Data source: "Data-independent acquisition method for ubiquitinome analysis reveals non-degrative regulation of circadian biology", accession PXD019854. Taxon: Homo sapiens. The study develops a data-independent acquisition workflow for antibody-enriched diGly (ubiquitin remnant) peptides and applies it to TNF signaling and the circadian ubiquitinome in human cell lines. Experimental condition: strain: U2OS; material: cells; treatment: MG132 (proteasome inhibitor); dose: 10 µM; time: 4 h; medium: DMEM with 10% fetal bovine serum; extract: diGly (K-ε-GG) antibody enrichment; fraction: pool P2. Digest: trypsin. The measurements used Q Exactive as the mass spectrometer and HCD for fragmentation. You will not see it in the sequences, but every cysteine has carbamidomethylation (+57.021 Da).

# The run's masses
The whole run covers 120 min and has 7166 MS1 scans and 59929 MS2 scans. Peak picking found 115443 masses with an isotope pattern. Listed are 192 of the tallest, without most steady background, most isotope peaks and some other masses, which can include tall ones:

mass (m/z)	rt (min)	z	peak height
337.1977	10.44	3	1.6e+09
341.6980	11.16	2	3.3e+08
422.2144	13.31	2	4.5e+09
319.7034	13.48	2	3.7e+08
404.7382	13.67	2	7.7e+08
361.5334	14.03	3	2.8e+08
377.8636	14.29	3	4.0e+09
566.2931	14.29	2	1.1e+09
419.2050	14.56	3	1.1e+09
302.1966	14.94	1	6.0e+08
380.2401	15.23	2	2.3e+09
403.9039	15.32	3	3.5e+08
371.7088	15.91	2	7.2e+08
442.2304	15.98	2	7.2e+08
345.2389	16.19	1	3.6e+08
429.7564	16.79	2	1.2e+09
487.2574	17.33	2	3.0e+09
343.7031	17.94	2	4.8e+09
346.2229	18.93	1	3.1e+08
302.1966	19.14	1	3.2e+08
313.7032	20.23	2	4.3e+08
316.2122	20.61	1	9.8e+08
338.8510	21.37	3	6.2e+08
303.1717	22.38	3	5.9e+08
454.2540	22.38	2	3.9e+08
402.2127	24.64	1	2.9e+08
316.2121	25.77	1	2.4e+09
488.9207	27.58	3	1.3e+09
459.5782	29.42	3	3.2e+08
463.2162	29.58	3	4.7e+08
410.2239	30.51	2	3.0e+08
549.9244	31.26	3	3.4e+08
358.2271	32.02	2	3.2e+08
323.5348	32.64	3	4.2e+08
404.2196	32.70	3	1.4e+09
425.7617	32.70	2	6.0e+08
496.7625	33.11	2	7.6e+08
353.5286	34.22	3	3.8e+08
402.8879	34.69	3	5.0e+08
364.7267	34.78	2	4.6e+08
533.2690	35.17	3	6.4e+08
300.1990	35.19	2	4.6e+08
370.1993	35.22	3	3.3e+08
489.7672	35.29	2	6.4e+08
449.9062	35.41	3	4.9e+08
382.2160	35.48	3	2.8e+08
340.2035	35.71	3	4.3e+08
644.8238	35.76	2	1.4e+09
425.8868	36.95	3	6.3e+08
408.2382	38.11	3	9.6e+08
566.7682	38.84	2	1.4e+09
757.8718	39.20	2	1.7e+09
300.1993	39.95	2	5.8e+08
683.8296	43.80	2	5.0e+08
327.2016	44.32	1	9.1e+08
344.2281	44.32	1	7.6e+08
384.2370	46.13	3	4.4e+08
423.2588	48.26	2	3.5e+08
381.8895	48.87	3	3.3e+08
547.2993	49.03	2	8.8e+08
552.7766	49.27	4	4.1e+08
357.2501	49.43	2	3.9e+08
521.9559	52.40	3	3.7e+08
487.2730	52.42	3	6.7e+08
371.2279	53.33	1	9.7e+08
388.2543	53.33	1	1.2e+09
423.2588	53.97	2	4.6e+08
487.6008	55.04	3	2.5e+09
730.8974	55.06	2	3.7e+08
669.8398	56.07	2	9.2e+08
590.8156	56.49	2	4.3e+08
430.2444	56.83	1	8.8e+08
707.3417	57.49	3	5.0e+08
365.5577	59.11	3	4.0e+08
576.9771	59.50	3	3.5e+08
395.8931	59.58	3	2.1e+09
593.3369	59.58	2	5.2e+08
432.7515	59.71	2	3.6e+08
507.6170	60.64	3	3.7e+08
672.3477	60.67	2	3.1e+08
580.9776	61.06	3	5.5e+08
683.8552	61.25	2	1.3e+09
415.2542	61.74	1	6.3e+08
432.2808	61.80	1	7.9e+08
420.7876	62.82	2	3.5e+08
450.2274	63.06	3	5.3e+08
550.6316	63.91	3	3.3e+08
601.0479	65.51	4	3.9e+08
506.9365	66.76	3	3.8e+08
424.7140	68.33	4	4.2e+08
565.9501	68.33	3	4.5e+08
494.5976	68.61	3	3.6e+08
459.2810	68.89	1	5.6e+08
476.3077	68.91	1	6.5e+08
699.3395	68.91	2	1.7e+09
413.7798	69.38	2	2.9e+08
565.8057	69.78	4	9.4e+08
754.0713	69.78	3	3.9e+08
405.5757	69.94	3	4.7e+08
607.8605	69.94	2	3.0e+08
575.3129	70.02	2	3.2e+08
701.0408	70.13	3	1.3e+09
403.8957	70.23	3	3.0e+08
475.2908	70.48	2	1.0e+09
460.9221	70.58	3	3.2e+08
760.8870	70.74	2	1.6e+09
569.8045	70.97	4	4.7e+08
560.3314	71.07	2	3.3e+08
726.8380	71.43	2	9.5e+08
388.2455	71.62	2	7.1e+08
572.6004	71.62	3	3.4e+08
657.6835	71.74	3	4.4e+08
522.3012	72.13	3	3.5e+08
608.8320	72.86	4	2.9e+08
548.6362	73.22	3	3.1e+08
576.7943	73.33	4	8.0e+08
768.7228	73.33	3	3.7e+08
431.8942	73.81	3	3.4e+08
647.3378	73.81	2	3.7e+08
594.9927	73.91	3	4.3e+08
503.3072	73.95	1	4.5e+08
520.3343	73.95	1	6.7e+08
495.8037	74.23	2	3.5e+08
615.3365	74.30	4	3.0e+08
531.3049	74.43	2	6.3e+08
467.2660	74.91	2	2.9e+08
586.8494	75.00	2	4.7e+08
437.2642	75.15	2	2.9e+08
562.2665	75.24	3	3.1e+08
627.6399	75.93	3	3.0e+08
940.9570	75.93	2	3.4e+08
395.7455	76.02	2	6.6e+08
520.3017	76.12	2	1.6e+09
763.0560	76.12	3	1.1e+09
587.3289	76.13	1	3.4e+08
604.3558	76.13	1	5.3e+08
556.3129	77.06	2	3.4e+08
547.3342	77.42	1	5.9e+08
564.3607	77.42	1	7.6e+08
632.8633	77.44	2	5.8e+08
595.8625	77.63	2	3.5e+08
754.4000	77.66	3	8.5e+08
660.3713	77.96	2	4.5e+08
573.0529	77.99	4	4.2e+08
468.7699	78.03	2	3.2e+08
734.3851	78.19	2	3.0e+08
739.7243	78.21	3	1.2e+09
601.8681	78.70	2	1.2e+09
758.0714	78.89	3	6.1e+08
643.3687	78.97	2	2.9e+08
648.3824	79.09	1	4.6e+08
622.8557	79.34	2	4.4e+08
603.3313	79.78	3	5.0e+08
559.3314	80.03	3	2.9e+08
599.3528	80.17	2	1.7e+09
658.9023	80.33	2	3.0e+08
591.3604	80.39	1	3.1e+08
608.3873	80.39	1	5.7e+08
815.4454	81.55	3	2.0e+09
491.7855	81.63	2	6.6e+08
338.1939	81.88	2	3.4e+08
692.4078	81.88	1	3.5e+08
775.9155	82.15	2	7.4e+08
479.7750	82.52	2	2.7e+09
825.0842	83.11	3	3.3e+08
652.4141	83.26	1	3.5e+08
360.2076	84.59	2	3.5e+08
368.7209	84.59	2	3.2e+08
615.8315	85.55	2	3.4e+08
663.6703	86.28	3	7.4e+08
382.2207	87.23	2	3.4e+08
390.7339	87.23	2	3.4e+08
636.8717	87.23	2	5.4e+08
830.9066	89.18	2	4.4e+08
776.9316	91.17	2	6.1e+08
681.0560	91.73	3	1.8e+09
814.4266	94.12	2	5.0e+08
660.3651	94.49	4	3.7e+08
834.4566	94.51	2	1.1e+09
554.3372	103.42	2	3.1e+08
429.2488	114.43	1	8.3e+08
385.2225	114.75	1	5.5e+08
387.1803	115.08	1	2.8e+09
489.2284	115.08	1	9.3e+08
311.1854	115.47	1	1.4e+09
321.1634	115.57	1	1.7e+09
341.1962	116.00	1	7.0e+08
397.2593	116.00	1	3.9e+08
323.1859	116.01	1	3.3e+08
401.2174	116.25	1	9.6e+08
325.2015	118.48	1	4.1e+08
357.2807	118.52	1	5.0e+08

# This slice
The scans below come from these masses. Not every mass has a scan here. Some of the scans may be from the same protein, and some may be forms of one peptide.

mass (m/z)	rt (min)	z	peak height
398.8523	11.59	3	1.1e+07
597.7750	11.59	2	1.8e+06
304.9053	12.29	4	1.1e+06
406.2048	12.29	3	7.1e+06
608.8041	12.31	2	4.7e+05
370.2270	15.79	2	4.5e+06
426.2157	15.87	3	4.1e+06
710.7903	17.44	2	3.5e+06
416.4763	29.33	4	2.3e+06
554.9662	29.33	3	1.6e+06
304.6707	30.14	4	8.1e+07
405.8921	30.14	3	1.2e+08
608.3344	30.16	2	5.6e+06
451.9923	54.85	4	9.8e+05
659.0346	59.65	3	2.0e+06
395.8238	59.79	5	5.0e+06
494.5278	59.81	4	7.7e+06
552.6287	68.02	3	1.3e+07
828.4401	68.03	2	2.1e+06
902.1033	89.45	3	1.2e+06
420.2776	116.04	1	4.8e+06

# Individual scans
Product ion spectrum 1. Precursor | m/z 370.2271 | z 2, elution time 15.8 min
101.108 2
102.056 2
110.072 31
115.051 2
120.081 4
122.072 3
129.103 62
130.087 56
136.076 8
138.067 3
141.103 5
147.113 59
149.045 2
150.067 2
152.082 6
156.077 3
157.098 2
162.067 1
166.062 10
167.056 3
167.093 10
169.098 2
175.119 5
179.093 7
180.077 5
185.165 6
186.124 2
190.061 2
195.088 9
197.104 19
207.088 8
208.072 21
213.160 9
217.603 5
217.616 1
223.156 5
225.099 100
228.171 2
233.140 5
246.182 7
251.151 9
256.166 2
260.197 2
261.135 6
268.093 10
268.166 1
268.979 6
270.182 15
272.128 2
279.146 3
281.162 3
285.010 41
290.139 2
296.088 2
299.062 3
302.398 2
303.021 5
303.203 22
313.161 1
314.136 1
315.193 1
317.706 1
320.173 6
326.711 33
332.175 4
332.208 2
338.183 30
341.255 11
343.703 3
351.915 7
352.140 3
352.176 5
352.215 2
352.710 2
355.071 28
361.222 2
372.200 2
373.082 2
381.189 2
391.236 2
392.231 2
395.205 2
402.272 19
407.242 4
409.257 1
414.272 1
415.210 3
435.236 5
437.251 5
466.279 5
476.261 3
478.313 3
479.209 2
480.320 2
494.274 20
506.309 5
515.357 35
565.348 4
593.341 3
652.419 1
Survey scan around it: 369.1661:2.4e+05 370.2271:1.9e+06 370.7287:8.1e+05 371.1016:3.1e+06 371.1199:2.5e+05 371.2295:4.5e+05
Peak identities:
147.11  y1 +K
246.18  y2 +V
303.20  y3 +G
402.27  y4 +V
515.36  y5 +L
652.42  y6 +H
326.71  y6(2+)
225.10  b2 +SH
338.18  b3 +L
437.25  b4 +V
494.27  b5 +G
593.34  b6 +V
129.10  y1-H2O
130.09  y1-NH3
228.17  y2-H2O
207.09  b2-H2O
320.17  b3-H2O
476.26  b5-H2O
197.10  a2
409.26  a4
466.28  a5
565.35  a6
361.22  precursor-H2O(2+)
157.10  internal VG
185.17  internal LV-CO
213.16  internal LV
223.16  internal HL-CO
251.15  internal HL
256.17  internal VGV
270.18  internal LVG
407.24  internal HLVG
101.11  imm(K)
110.07  imm(H)
Sequence: SHLVGVK - 90%

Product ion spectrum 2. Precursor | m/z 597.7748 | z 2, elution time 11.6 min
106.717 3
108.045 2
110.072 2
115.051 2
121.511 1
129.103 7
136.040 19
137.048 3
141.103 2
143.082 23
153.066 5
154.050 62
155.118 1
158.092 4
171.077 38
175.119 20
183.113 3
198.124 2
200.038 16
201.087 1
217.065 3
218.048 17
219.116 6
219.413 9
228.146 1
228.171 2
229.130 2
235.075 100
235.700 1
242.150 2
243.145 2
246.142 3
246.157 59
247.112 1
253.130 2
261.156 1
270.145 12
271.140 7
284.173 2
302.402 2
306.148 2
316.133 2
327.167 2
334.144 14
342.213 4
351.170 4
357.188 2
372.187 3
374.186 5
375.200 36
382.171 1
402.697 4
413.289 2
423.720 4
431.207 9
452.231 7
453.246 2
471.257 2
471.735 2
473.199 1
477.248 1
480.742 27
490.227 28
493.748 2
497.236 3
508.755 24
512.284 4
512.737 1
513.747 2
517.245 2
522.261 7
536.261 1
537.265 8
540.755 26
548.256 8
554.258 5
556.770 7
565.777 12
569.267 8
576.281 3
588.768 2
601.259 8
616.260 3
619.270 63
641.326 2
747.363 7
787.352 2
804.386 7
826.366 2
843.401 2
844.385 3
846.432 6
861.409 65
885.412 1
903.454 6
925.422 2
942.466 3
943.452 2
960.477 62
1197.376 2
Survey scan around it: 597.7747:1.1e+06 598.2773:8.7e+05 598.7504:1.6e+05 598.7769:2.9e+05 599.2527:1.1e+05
Peak identities:
175.12  y1 +R
246.16  y2 +A
375.20  y3 +E
490.23  y4 +D
619.27  y5 +E
861.41  y6 +K[GG]
431.21  y6(2+)
960.48  y7 +V
480.74  y7(2+)
554.26  y8(2+) +M[Oxidation]
235.08  b2 +SM[Oxidation]
334.14  b3 +V
576.28  b4 +K[GG]
158.09  y1-NH3
228.15  y2-H2O
229.13  y2-NH3
357.19  y3-H2O
473.20  y4-NH3
601.26  y5-H2O
843.40  y6-H2O
844.39  y6-NH3
942.47  y7-H2O
943.45  y7-NH3
471.74  y7-H2O(2+)
522.26  y8-CH4SO(2+)
171.08  b2-CH4SO
217.07  b2-H2O
270.15  b3-CH4SO
316.13  b3-H2O
512.28  b4-CH4SO
641.33  b5-CH4SO
306.15  a3
565.78  precursor-CH4SO(2+)
588.77  precursor-H2O(2+)
201.09  internal EA
219.12  internal M[Oxidation]V-CO
247.11  internal M[Oxidation]V
342.21  internal VK[GG]
372.19  internal K[GG]E
453.25  internal VK[GG]E-H2O
471.26  internal VK[GG]E
616.26  internal K[GG]EDE
Sequence: SM[Oxidation]VK[GG]EDEAR - 99%

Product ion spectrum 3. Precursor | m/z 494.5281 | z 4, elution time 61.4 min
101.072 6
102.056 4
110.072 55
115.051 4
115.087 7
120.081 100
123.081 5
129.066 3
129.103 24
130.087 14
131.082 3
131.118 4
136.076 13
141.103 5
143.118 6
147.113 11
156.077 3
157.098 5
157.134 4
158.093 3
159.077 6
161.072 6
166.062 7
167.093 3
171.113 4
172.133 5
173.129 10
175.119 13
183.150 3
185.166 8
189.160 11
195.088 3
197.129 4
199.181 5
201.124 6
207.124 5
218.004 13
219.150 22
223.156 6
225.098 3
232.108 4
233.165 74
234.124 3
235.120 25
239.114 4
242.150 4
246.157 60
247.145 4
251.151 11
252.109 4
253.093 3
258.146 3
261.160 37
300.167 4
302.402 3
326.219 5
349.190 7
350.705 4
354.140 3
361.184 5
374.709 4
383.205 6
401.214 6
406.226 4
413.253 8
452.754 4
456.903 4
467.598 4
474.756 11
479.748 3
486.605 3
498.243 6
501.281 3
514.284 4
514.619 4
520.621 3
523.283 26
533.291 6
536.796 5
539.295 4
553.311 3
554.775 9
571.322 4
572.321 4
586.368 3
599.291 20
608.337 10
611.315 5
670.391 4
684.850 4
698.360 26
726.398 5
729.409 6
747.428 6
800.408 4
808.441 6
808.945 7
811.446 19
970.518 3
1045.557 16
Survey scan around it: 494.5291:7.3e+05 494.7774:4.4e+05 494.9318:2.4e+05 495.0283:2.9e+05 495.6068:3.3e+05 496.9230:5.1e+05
Peak identities:
175.12  y1 +R
246.16  y2 +A
361.18  y3 +D
498.24  y4 +H
599.29  y5 +T
698.36  y6 +V
811.45  y7 +L
406.23  y7(2+)
474.76  y8(2+) +H
1045.56  y9 +P
523.28  y9(2+)
349.19  y9(3+)
608.34  y11(2+) +GI
729.41  y12(2+) +K[GG]
486.61  y12(3+)
808.44  y14(2+) +GT
539.30  y14(3+)
572.32  y15(3+) +V
261.16  b2 +IF
158.09  y1-NH3
233.17  a2
129.10  internal VG-CO
131.08  internal GT-CO
143.12  internal GI-CO
157.10  internal VG
159.08  internal GT
171.11  internal GI
173.13  internal VT-CO
201.12  internal VT
207.12  internal PH-CO
219.15  internal FV-CO
223.16  internal HL-CO
225.10  internal HD-CO
235.12  internal PH
239.11  internal TH
247.15  internal FV
251.15  internal HL
253.09  internal HD
258.15  internal VGT
300.17  internal K[GG]G
354.14  internal THD
383.21  internal GTK[GG]-H2O
401.21  internal GTK[GG]
413.25  internal K[GG]GI
110.07  imm(H)
120.08  imm(F)
808.95  y14(2+) iso1
Sequence: IFVGTK[GG]GIPHLVTHDAR - 99%

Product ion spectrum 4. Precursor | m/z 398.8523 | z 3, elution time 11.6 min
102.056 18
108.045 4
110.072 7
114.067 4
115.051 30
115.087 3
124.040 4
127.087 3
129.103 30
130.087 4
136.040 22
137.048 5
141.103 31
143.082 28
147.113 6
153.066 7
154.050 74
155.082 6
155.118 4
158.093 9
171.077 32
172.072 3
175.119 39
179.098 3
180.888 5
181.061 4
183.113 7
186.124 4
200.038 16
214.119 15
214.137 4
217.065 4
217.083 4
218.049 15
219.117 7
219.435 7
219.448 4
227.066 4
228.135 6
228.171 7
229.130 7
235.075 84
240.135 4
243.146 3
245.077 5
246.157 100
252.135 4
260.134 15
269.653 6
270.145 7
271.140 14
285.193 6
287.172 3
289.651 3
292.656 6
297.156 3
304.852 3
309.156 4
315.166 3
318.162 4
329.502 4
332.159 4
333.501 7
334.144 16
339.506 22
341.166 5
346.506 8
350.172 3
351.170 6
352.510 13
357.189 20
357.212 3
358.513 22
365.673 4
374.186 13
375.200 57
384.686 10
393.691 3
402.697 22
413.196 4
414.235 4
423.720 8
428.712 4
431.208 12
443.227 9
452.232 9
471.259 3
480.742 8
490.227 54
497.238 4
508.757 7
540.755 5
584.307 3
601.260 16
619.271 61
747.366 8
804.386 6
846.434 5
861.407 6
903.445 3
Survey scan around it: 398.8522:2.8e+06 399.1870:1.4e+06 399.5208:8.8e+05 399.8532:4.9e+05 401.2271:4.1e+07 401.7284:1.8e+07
Same neutral mass as scan 2, in a different charge state and at about the same time. Recurring here: scan 2's y1, y2, y3, y4, y5, y6, y6(2+) and y7(2+).
Peak identities:
175.12  y1 +R
246.16  y2 +A
375.20  y3 +E
490.23  y4 +D
619.27  y5 +E
861.41  y6 +K[GG]
431.21  y6(2+)
480.74  y7(2+) +V
235.08  b2 +SM[Oxidation]
334.14  b3 +V
158.09  y1-NH3
229.13  y2-NH3
357.19  y3-H2O
179.10  y3-H2O(2+)
601.26  y5-H2O
171.08  b2-CH4SO
217.07  b2-H2O
270.15  b3-CH4SO
471.26  internal VK[GG]E
102.06  imm(E)
Sequence: SM[Oxidation]VK[GG]EDEAR - 99%

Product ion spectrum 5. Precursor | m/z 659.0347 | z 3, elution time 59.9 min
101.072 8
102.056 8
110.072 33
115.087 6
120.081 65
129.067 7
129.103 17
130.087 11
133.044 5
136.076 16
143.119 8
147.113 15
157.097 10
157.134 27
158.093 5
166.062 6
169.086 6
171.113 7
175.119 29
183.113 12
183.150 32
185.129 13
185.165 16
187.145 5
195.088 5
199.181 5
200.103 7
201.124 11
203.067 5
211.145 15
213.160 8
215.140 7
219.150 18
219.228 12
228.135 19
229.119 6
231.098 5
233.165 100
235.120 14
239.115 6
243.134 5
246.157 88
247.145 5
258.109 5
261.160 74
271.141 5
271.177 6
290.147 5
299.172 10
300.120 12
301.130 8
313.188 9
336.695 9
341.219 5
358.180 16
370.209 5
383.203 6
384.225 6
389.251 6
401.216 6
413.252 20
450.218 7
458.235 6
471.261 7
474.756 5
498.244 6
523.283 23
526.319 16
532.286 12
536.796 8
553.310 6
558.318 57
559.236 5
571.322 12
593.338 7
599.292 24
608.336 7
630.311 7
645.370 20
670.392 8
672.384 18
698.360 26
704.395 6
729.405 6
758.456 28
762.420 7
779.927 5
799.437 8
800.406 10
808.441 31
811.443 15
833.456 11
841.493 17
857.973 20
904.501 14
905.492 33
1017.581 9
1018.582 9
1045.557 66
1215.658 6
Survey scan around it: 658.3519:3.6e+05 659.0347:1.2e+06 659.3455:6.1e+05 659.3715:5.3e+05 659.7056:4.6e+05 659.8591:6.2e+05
Same neutral mass as scan 3, in a different charge state. Shared peaks include that scan's y6, y7, y8(2+), y9, y9(2+), y11(2+), y12(2+) and y14(2+).
Peak identities:
175.12  y1 +R
246.16  y2 +A
498.24  y4 +HD
599.29  y5 +T
698.36  y6 +V
811.44  y7 +L
474.76  y8(2+) +H
1045.56  y9 +P
523.28  y9(2+)
1215.66  y11 +GI
608.34  y11(2+)
729.41  y12(2+) +K[GG]
779.93  y13(2+) +T
808.44  y14(2+) +G
857.97  y15(2+) +V
261.16  b2 +IF
158.09  y1-NH3
233.17  a2
129.10  internal VG-CO
143.12  internal GI-CO
157.10  internal VG
171.11  internal GI
183.11  internal VT-H2O
183.15  internal IP-CO
185.17  internal LV-CO
201.12  internal VT
211.15  internal IP
213.16  internal LV
219.15  internal FV-CO
235.12  internal PH
239.12  internal TH
247.15  internal FV
383.20  internal GTK[GG]-H2O
401.22  internal GTK[GG]
413.25  internal K[GG]GI
458.24  internal GTK[GG]G
110.07  imm(H)
120.08  imm(F)
Sequence: IFVGTK[GG]GIPHLVTHDAR - 99%

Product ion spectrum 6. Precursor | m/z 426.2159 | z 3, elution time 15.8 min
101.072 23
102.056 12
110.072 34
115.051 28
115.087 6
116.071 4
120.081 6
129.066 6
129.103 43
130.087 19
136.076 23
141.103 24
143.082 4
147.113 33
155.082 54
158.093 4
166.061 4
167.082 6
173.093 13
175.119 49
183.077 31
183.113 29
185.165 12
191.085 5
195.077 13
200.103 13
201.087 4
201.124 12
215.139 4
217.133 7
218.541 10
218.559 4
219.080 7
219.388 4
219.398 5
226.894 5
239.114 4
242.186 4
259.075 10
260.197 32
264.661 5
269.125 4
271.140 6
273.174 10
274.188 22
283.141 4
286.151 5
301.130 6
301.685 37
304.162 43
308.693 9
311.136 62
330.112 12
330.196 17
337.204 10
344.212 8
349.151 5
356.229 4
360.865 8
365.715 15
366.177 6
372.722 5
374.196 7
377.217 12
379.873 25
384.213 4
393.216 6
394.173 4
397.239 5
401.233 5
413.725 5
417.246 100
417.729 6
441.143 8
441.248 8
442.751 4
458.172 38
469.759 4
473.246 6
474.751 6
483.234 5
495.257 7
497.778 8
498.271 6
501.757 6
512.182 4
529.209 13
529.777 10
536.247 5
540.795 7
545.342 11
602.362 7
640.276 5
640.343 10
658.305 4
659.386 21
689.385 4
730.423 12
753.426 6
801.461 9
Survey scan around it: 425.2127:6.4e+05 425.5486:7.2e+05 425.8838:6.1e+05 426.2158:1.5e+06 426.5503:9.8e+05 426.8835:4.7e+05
Peak identities:
175.12  y1 +R
304.16  y2 +E
417.25  y3 +L
659.39  y4 +K[GG]
330.20  y4(2+)
730.42  y5 +A
365.72  y5(2+)
801.46  y6 +A
401.23  y6(2+)
474.75  y7(2+) +M[Oxidation]
201.09  b2 +EA
158.09  y1-NH3
286.15  y2-H2O
442.75  y7-CH4SO(2+)
529.78  y8-H2O(2+)
183.08  b2-H2O
311.14  b3-H2O
458.17  b4-H2O
529.21  b5-H2O
102.06  a1
173.09  a2
101.07  imm(Q)
Sequence: EAQM[Oxidation]AAK[GG]LER - 99%

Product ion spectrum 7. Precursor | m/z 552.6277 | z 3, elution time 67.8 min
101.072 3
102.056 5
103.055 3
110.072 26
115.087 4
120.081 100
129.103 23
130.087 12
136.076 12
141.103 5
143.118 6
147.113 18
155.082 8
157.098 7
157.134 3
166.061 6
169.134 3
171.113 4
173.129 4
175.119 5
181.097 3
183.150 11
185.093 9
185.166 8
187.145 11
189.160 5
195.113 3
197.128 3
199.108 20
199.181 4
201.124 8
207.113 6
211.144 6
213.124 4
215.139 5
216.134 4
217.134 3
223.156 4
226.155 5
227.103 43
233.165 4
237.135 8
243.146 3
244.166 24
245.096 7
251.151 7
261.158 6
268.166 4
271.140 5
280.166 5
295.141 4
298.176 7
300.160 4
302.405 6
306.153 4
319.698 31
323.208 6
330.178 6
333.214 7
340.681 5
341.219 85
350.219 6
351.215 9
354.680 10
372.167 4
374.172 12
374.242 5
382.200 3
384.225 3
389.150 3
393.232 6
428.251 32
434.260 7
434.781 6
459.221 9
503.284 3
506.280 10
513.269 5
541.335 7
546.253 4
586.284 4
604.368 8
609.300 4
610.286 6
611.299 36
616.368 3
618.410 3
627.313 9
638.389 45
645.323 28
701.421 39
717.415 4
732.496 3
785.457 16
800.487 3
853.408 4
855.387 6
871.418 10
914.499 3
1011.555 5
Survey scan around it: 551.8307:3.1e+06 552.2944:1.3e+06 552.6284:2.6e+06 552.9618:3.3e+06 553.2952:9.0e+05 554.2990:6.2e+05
Peak identities:
147.11  y1 +K
244.17  y2 +P
341.22  y3 +P
171.11  y3(2+)
428.25  y4 +S
541.34  y5 +L
638.39  y6 +P
319.70  y6(2+)
785.46  y7 +F
393.23  y7(2+)
914.50  y8 +E
1011.56  y9 +P
506.28  y9(2+)
330.18  b2 +SK[GG]
459.22  b3 +E
546.25  b4 +S
645.32  b5 +V
871.42  b7 +PE
129.10  y1-H2O
130.09  y1-NH3
226.16  y2-H2O
323.21  y3-H2O
384.23  y7-H2O(2+)
627.31  b5-H2O
853.41  b7-H2O
157.10  internal SP-CO
169.13  internal VP-CO
173.13  internal LS-CO
183.15  internal PL-CO
185.09  internal SP
195.11  internal PP
197.13  internal VP
199.11  internal PE-CO
201.12  internal LS
211.14  internal PL
227.10  internal PE
280.17  internal PLS-H2O
298.18  internal PLS
374.17  internal PEF
102.06  imm(E)
120.08  imm(F)
Sequence: SK[GG]ESVPEFPLSPPK - 99%

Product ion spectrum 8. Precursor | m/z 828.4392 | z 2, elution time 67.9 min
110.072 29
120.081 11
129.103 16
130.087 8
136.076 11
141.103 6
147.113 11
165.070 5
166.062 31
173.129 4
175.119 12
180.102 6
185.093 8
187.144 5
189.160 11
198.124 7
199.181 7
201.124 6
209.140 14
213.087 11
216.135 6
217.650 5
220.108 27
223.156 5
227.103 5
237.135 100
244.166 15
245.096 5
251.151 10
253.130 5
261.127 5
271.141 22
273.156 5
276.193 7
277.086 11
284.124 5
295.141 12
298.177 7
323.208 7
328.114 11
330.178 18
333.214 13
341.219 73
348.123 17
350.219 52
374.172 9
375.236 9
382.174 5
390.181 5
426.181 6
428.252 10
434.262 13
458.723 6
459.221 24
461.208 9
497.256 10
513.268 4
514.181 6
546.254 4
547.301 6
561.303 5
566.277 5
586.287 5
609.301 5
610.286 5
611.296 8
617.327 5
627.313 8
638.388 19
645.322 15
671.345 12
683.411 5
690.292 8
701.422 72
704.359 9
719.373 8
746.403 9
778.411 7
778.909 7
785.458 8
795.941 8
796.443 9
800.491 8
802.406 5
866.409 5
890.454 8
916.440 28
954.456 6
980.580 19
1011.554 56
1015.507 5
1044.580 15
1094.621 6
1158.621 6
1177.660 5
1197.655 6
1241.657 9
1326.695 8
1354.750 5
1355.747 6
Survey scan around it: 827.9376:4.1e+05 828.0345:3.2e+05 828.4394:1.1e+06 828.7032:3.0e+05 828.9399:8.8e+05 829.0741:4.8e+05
Same neutral mass as scan 7, at another charge and at about the same time. Shared peaks include that scan's b5, y1, y2, y3, y4, y6, y7 and y9.
Peak identities:
147.11  y1 +K
244.17  y2 +P
341.22  y3 +P
428.25  y4 +S
638.39  y6 +PL
785.46  y7 +F
1011.55  y9 +PE
1197.66  y11 +SV
1326.70  y12 +E
330.18  b2 +SK[GG]
459.22  b3 +E
546.25  b4 +S
645.32  b5 +V
129.10  y1-H2O
130.09  y1-NH3
323.21  y3-H2O
547.30  y10-NH3(2+)
627.31  b5-H2O
617.33  a5
298.18  internal PLS
374.17  internal PEF
671.35  internal PEFPLS
120.08  imm(F)
Sequence: SK[GG]ESVPEFPLSPPK - 99%

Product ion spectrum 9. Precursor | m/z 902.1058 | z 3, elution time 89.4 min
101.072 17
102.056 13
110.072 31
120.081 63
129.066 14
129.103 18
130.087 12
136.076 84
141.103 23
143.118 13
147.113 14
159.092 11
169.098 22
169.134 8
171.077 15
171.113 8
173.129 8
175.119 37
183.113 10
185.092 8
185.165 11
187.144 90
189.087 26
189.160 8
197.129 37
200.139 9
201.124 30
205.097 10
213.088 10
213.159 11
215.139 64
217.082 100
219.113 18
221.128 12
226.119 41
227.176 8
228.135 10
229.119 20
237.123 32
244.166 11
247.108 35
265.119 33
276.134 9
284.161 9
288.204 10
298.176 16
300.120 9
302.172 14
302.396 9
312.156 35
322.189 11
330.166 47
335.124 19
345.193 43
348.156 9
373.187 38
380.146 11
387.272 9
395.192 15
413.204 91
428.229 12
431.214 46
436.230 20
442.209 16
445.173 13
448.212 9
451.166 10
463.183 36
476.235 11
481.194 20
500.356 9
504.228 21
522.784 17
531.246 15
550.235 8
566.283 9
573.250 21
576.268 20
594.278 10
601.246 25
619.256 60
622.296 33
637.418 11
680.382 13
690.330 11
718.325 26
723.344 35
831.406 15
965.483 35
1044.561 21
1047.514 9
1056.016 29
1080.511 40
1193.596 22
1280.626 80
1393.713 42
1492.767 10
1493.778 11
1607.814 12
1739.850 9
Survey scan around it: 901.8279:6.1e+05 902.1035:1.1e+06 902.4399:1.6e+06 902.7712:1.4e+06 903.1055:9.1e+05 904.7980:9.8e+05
Peak identities:
175.12  y1 +R
322.19  y2 +F
436.23  y3 +N
622.30  y5 +GE
723.34  y6 +T
965.48  y7 +K[GG]
1080.51  y8 +D
1193.60  y9 +I
1280.63  y10 +S
1393.71  y11 +I
1492.77  y12 +V
1607.81  y13 +D
1056.02  y18(2+)
217.08  b2 +TD
330.17  b3 +I
431.21  b4 +T
594.28  b5 +Y
1047.51  y18-NH3(2+)
312.16  b3-H2O
413.20  b4-H2O
576.27  b5-H2O
189.09  a2
302.17  a3
566.28  a5
101.07  internal AG-CO
129.07  internal AG
141.10  internal PA-CO
169.10  internal PA
173.13  internal IS-CO
183.11  internal IS-H2O
185.17  internal VI-CO
187.14  internal IT-CO
197.13  internal IT-H2O
201.12  internal IS
205.10  internal GF
213.16  internal VI
215.14  internal IT
226.12  internal PAG
229.12  internal DI
237.12  internal TY-CO
247.11  internal TY-H2O
265.12  internal TY
276.13  internal AGF
373.19  internal PAGF
451.17  internal GFMD
504.23  internal PAGFM
619.26  internal PAGFMD
102.06  imm(E)
120.08  imm(F)
136.08  imm(Y)
1493.78  y12 iso1
Sequence: TDITYPAGFMDVISIDK[GG]TGENFR - 99%

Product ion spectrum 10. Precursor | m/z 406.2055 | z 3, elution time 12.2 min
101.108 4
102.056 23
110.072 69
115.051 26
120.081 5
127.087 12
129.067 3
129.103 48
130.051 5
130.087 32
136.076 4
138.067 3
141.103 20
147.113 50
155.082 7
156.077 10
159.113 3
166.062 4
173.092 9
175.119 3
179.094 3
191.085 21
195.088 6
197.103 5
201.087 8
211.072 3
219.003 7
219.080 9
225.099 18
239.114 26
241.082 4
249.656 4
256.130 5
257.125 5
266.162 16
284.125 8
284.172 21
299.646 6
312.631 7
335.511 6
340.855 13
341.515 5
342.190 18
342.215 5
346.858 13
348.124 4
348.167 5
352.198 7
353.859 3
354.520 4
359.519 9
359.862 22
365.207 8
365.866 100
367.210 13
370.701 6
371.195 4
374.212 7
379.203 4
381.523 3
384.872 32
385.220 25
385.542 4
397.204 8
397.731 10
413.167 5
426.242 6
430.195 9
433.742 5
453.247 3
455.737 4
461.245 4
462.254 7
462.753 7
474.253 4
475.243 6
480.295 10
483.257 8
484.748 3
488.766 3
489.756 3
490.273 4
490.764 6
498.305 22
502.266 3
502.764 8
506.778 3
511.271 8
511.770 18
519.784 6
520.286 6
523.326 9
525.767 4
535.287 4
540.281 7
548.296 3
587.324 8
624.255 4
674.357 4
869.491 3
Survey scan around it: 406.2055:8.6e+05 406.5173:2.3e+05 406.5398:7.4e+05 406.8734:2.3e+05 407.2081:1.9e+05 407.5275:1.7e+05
Peak identities:
147.11  y1 +K
284.17  y2 +H
385.22  y3 +T
498.31  y4 +L
249.66  y4(2+)
869.49  y6 +EK[GG]
535.29  y8(2+) +AE
219.08  b2 +M[Oxidation]A
348.12  b3 +E
129.10  y1-H2O
130.09  y1-NH3
266.16  y2-H2O
367.21  y3-H2O
480.30  y4-H2O
426.24  y6-H2O(2+)
490.76  y7-H2O(2+)
155.08  b2-CH4SO
284.13  b3-CH4SO
413.17  b4-CH4SO
191.09  a2
384.87  precursor-CH4SO(3+)
352.20  internal LTH
101.11  imm(K)
102.06  imm(E)
110.07  imm(H)
Sequence: M[Oxidation]AEEK[GG]LTHK - 99%

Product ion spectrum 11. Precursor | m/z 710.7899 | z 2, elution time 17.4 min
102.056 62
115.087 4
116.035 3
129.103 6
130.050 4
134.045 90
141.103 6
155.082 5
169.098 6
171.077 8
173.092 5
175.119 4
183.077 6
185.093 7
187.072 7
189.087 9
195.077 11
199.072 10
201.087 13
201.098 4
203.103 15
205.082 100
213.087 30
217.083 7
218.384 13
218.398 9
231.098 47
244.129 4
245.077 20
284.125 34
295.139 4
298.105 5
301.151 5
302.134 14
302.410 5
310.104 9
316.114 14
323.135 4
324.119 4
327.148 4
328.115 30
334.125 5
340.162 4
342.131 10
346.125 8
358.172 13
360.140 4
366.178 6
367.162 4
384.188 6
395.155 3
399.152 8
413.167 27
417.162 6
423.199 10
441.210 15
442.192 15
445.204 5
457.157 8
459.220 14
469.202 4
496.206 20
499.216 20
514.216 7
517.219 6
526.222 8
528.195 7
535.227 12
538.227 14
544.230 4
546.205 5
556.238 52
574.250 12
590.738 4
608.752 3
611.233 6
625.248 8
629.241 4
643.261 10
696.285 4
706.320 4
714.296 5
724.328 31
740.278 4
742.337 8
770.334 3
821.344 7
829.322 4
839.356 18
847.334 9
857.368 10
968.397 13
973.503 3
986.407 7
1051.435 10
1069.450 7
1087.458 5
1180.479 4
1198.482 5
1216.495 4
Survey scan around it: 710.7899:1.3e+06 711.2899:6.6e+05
Peak identities:
134.05  y1 +D
205.08  y2 +A
334.13  y3 +E
847.33  y8
217.08  b2 +ES
459.22  b3 +K[GG]
574.25  b4 +D
742.34  b6 +PA
857.37  b7 +D
986.41  b8 +E
1087.46  b9 +T
544.23  b9(2+)
1216.50  b10 +E
608.75  b10(2+)
116.04  y1-H2O
187.07  y2-H2O
316.11  y3-H2O
417.16  y4-H2O
546.21  y5-H2O
829.32  y8-H2O
199.07  b2-H2O
441.21  b3-H2O
442.19  b3-NH3
556.24  b4-H2O
724.33  b6-H2O
839.36  b7-H2O
968.40  b8-H2O
1069.45  b9-H2O
535.23  b9-H2O(2+)
1198.48  b10-H2O
102.06  a1
189.09  a2
141.10  internal PA-CO
169.10  internal PA
173.09  internal EA-CO
183.08  internal EA-H2O
185.09  internal DP-CO
201.09  internal EA
203.10  internal ET-CO
213.09  internal DP
231.10  internal ET
245.08  internal DE
284.13  internal DPA
302.13  internal TEA
328.12  internal DET-H2O
342.13  internal ETE-H2O
346.13  internal DET
358.17  internal K[GG]D
360.14  internal ETE
399.15  internal DPAD
413.17  internal PADE
445.20  internal SK[GG]D
514.22  internal PADET
643.26  internal PADETE
Sequence: ESK[GG]DPADETEAD - 99%

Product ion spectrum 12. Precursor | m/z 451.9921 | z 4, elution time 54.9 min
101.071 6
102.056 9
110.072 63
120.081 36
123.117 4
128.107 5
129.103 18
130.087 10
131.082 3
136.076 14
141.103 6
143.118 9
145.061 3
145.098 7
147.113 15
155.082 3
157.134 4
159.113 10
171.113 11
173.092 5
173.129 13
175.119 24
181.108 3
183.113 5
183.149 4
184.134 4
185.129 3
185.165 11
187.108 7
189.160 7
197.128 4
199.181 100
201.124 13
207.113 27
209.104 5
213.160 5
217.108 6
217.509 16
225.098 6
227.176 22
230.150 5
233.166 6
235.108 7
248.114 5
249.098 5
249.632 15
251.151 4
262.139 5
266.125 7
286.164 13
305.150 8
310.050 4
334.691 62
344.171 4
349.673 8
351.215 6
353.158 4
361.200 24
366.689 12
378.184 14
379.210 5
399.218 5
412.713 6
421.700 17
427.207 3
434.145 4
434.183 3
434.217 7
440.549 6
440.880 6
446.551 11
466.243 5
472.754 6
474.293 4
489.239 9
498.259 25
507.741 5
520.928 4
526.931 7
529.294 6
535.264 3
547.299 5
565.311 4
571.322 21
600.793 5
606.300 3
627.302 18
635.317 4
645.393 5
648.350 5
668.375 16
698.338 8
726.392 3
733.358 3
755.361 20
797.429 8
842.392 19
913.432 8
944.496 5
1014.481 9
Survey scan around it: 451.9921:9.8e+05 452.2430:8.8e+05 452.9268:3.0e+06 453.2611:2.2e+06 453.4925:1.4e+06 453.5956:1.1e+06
Peak identities:
175.12  y1 +R
361.20  y2 +W
498.26  y3 +H
249.63  y3(2+)
627.30  y4 +E
698.34  y5 +A
349.67  y5(2+)
755.36  y6 +G
378.18  y6(2+)
842.39  y7 +S
421.70  y7(2+)
913.43  y8 +A
305.15  y8(3+)
1014.48  y9 +T
507.74  y9(2+)
600.79  y11(2+) +SV
446.55  y12(3+) +H
733.36  y14(2+) +GA
489.24  y14(3+)
526.93  y15(3+) +L
227.18  b2 +LI
344.17  y2-NH3
199.18  a2
143.12  internal LG-CO
145.06  internal SG
145.10  internal TA-CO
155.08  internal TA-H2O
159.11  internal SV-CO
171.11  internal LG
173.09  internal TA
173.13  internal VT-CO
181.11  internal AH-CO
183.11  internal VT-H2O
187.11  internal SV
201.12  internal VT
209.10  internal AH
225.10  internal HS
266.13  internal GAH
353.16  internal GAHS
379.21  internal LGAH
102.06  imm(E)
110.07  imm(H)
Sequence: LILGAHSVTASGAEHWR - 99%

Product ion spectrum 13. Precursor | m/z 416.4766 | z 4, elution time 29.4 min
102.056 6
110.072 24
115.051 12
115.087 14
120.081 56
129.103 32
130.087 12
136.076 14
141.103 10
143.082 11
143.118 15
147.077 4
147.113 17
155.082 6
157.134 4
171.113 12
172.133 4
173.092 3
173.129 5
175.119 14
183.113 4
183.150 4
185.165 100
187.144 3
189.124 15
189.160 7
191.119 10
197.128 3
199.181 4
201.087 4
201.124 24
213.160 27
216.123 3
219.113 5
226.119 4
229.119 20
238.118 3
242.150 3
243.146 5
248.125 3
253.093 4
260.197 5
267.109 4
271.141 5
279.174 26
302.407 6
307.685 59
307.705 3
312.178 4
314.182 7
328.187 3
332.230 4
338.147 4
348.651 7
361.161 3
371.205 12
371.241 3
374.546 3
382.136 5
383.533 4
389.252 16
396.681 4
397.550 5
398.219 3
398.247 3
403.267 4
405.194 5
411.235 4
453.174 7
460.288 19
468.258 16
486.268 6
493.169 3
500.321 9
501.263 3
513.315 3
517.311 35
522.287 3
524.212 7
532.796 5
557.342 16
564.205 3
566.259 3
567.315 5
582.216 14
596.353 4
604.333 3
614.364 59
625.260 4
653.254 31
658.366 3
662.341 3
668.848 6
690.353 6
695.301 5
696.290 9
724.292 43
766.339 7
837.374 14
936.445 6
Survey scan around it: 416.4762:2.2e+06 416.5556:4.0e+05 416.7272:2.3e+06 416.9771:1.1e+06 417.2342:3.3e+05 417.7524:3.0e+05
Peak identities:
147.11  y1 +K
389.25  y2 +K[GG]
460.29  y3 +A
517.31  y4 +G
614.36  y5 +P
307.69  y5(2+)
532.80  y9(2+)
690.35  y12(2+) +AED
213.16  b2 +IV
936.45  b9
129.10  y1-H2O
130.09  y1-NH3
371.24  y2-H2O
185.17  a2
226.12  internal PGA
242.15  internal VAA
338.15  internal HEA
371.21  internal GAK[GG]
382.14  internal EDH
453.17  internal AEDH
468.26  internal PGAK[GG]
102.06  imm(E)
110.07  imm(H)
Sequence: IVAAEDHEALPGAK[GG]K - 99%

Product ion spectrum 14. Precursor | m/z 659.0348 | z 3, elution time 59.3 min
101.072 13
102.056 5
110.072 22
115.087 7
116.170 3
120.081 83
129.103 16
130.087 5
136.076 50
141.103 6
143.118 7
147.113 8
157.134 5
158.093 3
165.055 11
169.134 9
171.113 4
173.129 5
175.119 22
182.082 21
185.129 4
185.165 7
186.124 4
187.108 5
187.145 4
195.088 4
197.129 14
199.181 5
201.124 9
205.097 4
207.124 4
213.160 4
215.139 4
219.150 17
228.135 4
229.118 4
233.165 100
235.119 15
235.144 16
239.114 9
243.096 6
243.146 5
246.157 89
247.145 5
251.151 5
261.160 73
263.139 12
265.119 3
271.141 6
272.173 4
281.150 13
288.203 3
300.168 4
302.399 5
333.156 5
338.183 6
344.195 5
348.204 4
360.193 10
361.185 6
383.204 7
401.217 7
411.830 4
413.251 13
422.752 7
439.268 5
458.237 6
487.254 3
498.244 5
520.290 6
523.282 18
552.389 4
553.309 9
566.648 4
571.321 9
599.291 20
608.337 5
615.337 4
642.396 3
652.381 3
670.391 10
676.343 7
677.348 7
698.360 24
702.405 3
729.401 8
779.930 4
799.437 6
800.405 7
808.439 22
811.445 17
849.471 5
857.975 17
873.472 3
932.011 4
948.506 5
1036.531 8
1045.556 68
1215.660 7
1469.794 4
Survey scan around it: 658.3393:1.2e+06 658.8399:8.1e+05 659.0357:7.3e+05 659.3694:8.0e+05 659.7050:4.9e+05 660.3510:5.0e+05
Same precursor as scan 5. The peaks in common include scan 5's y9, y9(2+), y11, y11(2+), y12(2+), y13(2+), y14(2+) and y15(2+).
Peak identities:
175.12  y1 +R
246.16  y2 +A
361.19  y3 +D
498.24  y4 +H
599.29  y5 +T
698.36  y6 +V
811.45  y7 +L
948.51  y8 +H
1045.56  y9 +P
523.28  y9(2+)
1215.66  y11 +GI
608.34  y11(2+)
729.40  y12(2+) +K[GG]
779.93  y13(2+) +T
808.44  y14(2+) +G
857.98  y15(2+) +V
261.16  b2 +IF
158.09  y1-NH3
233.17  a2
143.12  internal GI-CO
171.11  internal GI
173.13  internal VT-CO
185.17  internal LV-CO
201.12  internal VT
207.12  internal PH-CO
213.16  internal LV
219.15  internal FV-CO
235.12  internal PH
239.11  internal TH
247.15  internal FV
251.15  internal HL
272.17  internal K[GG]G-CO
300.17  internal K[GG]G
338.18  internal VTH
344.20  internal TK[GG]
348.20  internal IPH
383.20  internal GTK[GG]-H2O
401.22  internal GTK[GG]
413.25  internal K[GG]GI
458.24  internal GTK[GG]G
110.07  imm(H)
120.08  imm(F)
Sequence: IFVGTK[GG]GIPHLVTHDAR - 99%

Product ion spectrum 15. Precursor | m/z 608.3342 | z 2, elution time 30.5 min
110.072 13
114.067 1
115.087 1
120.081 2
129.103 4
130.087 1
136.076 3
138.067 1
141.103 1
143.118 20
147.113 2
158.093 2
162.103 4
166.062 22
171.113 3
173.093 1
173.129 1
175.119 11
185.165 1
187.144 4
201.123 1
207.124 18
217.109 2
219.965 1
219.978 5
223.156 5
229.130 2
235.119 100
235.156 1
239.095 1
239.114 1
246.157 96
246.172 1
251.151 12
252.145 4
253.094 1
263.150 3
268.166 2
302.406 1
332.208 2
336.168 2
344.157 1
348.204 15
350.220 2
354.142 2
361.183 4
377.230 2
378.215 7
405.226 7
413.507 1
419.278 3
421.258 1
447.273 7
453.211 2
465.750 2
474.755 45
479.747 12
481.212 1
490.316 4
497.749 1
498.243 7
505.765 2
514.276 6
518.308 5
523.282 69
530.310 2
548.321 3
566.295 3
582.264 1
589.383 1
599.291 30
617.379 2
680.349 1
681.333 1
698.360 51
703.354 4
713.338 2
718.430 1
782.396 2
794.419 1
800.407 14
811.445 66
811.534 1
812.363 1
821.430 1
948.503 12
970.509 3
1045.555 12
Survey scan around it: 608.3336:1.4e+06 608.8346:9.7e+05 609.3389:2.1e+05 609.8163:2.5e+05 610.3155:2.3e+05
Against scan 5, this peptide measures about 759.43 Da lighter. The peaks in common include that scan's y2, y4, y5, y6, y7, y8(2+), y9 and y9(2+).
Peak identities:
175.12  y1 +R
246.16  y2 +A
361.18  y3 +D
498.24  y4 +H
599.29  y5 +T
698.36  y6 +V
811.45  y7 +L
948.50  y8 +H
474.76  y8(2+)
1045.56  y9 +P
523.28  y9(2+)
171.11  b2 +GI
268.17  b3 +P
405.23  b4 +H
518.31  b5 +L
617.38  b6 +V
718.43  b7 +T
970.51  b9 +HD
158.09  y1-NH3
229.13  y2-NH3
344.16  y3-NH3
481.21  y4-NH3
582.26  y5-NH3
680.35  y6-H2O
681.33  y6-NH3
794.42  y7-NH3
465.75  y8-H2O(2+)
514.28  y9-H2O(2+)
143.12  a2
377.23  a4
490.32  a5
589.38  a6
173.13  internal VT-CO
201.12  internal VT
207.12  internal PH-CO
223.16  internal HL-CO
235.12  internal PH
239.11  internal TH
251.15  internal HL
253.09  internal HD
348.20  internal IPH
350.22  internal HLV
354.14  internal THD
447.27  internal PHLV
453.21  internal VTHD
548.32  internal PHLVT
110.07  imm(H)
Sequence: GIPHLVTHDAR - 99%

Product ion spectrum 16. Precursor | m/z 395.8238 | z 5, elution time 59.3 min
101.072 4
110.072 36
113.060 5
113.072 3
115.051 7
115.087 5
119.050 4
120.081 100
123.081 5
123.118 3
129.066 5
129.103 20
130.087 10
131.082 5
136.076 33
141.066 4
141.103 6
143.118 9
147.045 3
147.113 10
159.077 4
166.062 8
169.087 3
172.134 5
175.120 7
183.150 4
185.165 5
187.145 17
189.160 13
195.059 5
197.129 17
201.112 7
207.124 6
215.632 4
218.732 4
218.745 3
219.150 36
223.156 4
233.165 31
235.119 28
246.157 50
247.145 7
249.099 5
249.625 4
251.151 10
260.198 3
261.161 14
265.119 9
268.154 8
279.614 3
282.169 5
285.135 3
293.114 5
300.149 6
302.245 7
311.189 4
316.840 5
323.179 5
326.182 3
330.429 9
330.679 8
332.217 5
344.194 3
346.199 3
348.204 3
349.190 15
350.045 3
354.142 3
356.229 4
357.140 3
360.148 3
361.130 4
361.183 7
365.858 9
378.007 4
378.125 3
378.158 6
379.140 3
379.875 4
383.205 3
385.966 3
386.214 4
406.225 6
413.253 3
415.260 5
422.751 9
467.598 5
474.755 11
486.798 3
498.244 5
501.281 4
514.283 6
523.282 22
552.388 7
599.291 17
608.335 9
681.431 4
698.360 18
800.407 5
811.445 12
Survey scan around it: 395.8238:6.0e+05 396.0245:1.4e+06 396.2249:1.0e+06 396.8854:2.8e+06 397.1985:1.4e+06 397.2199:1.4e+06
Same neutral mass as scan 14, at another charge and at about the same time. Shared peaks include scan 14's y2, y3, y4, y5, y6, y7, y9(2+) and y11(2+).
Peak identities:
175.12  y1 +R
246.16  y2 +A
361.18  y3 +D
498.24  y4 +H
249.63  y4(2+)
599.29  y5 +T
300.15  y5(2+)
698.36  y6 +V
811.45  y7 +L
406.23  y7(2+)
474.76  y8(2+) +H
316.84  y8(3+)
523.28  y9(2+) +P
349.19  y9(3+)
608.34  y11(2+) +GI
261.16  b2 +IF
233.17  a2
131.08  internal GT-CO
141.07  internal GT-H2O
159.08  internal GT
207.12  internal PH-CO
219.15  internal FV-CO
223.16  internal HL-CO
235.12  internal PH
247.15  internal FV
251.15  internal HL
326.18  internal TK[GG]-H2O
344.19  internal TK[GG]
348.20  internal IPH
354.14  internal THD
413.25  internal K[GG]GI
110.07  imm(H)
120.08  imm(F)
Sequence: IFVGTK[GG]GIPHLVTHDAR - 99%

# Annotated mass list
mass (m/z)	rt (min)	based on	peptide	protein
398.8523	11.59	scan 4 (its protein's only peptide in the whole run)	SM[Oxidation]VK[GG]EDEAR	GGA3 (rests on one peptide)
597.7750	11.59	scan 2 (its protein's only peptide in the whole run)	SM[Oxidation]VK[GG]EDEAR	GGA3 (rests on one peptide)
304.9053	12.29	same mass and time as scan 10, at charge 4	M[Oxidation]AEEK[GG]LTHK	STMN1
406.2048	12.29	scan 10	M[Oxidation]AEEK[GG]LTHK	STMN1
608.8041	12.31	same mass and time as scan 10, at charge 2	M[Oxidation]AEEK[GG]LTHK	STMN1
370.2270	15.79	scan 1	SHLVGVK	-
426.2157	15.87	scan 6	EAQM[Oxidation]AAK[GG]LER	STMN1
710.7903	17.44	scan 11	ESK[GG]DPADETEAD	STMN1
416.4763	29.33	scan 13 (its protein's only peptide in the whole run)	IVAAEDHEALPGAK[GG]K	NAT8L (rests on one peptide)
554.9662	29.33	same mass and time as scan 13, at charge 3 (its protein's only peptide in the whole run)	IVAAEDHEALPGAK[GG]K	NAT8L (rests on one peptide)
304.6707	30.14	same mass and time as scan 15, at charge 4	GIPHLVTHDAR	RPS4X (or a close relative)
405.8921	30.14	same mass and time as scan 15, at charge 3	GIPHLVTHDAR	RPS4X (or a close relative)
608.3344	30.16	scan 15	GIPHLVTHDAR	RPS4X (or a close relative)
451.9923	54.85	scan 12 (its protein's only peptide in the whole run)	LILGAHSVTASGAEHWR	SYT11 (rests on one peptide)
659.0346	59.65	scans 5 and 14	IFVGTK[GG]GIPHLVTHDAR	RPS4X
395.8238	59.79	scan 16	IFVGTK[GG]GIPHLVTHDAR	RPS4X
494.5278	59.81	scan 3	IFVGTK[GG]GIPHLVTHDAR	RPS4X
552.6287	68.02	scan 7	SK[GG]ESVPEFPLSPPK	STMN1
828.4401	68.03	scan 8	SK[GG]ESVPEFPLSPPK	STMN1
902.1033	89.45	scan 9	TDITYPAGFMDVISIDK[GG]TGENFR	RPS4X
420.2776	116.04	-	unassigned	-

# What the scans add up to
- Scans 3, 5, 9, 14, 15 and 16: 3 peptides of Small ribosomal subunit protein eS4, X isoform (RPS4X, P62701). These scans cover residues 78-100 and 129-145 of its 263 residues. 1 of the peptides could also come from a close relative.
- Scans 6, 7, 8, 10 and 11: 4 peptides of Stathmin (STMN1, P16949). These scans cover residues 28-41, 96-104, 113-122 and 138-149 of its 149 residues.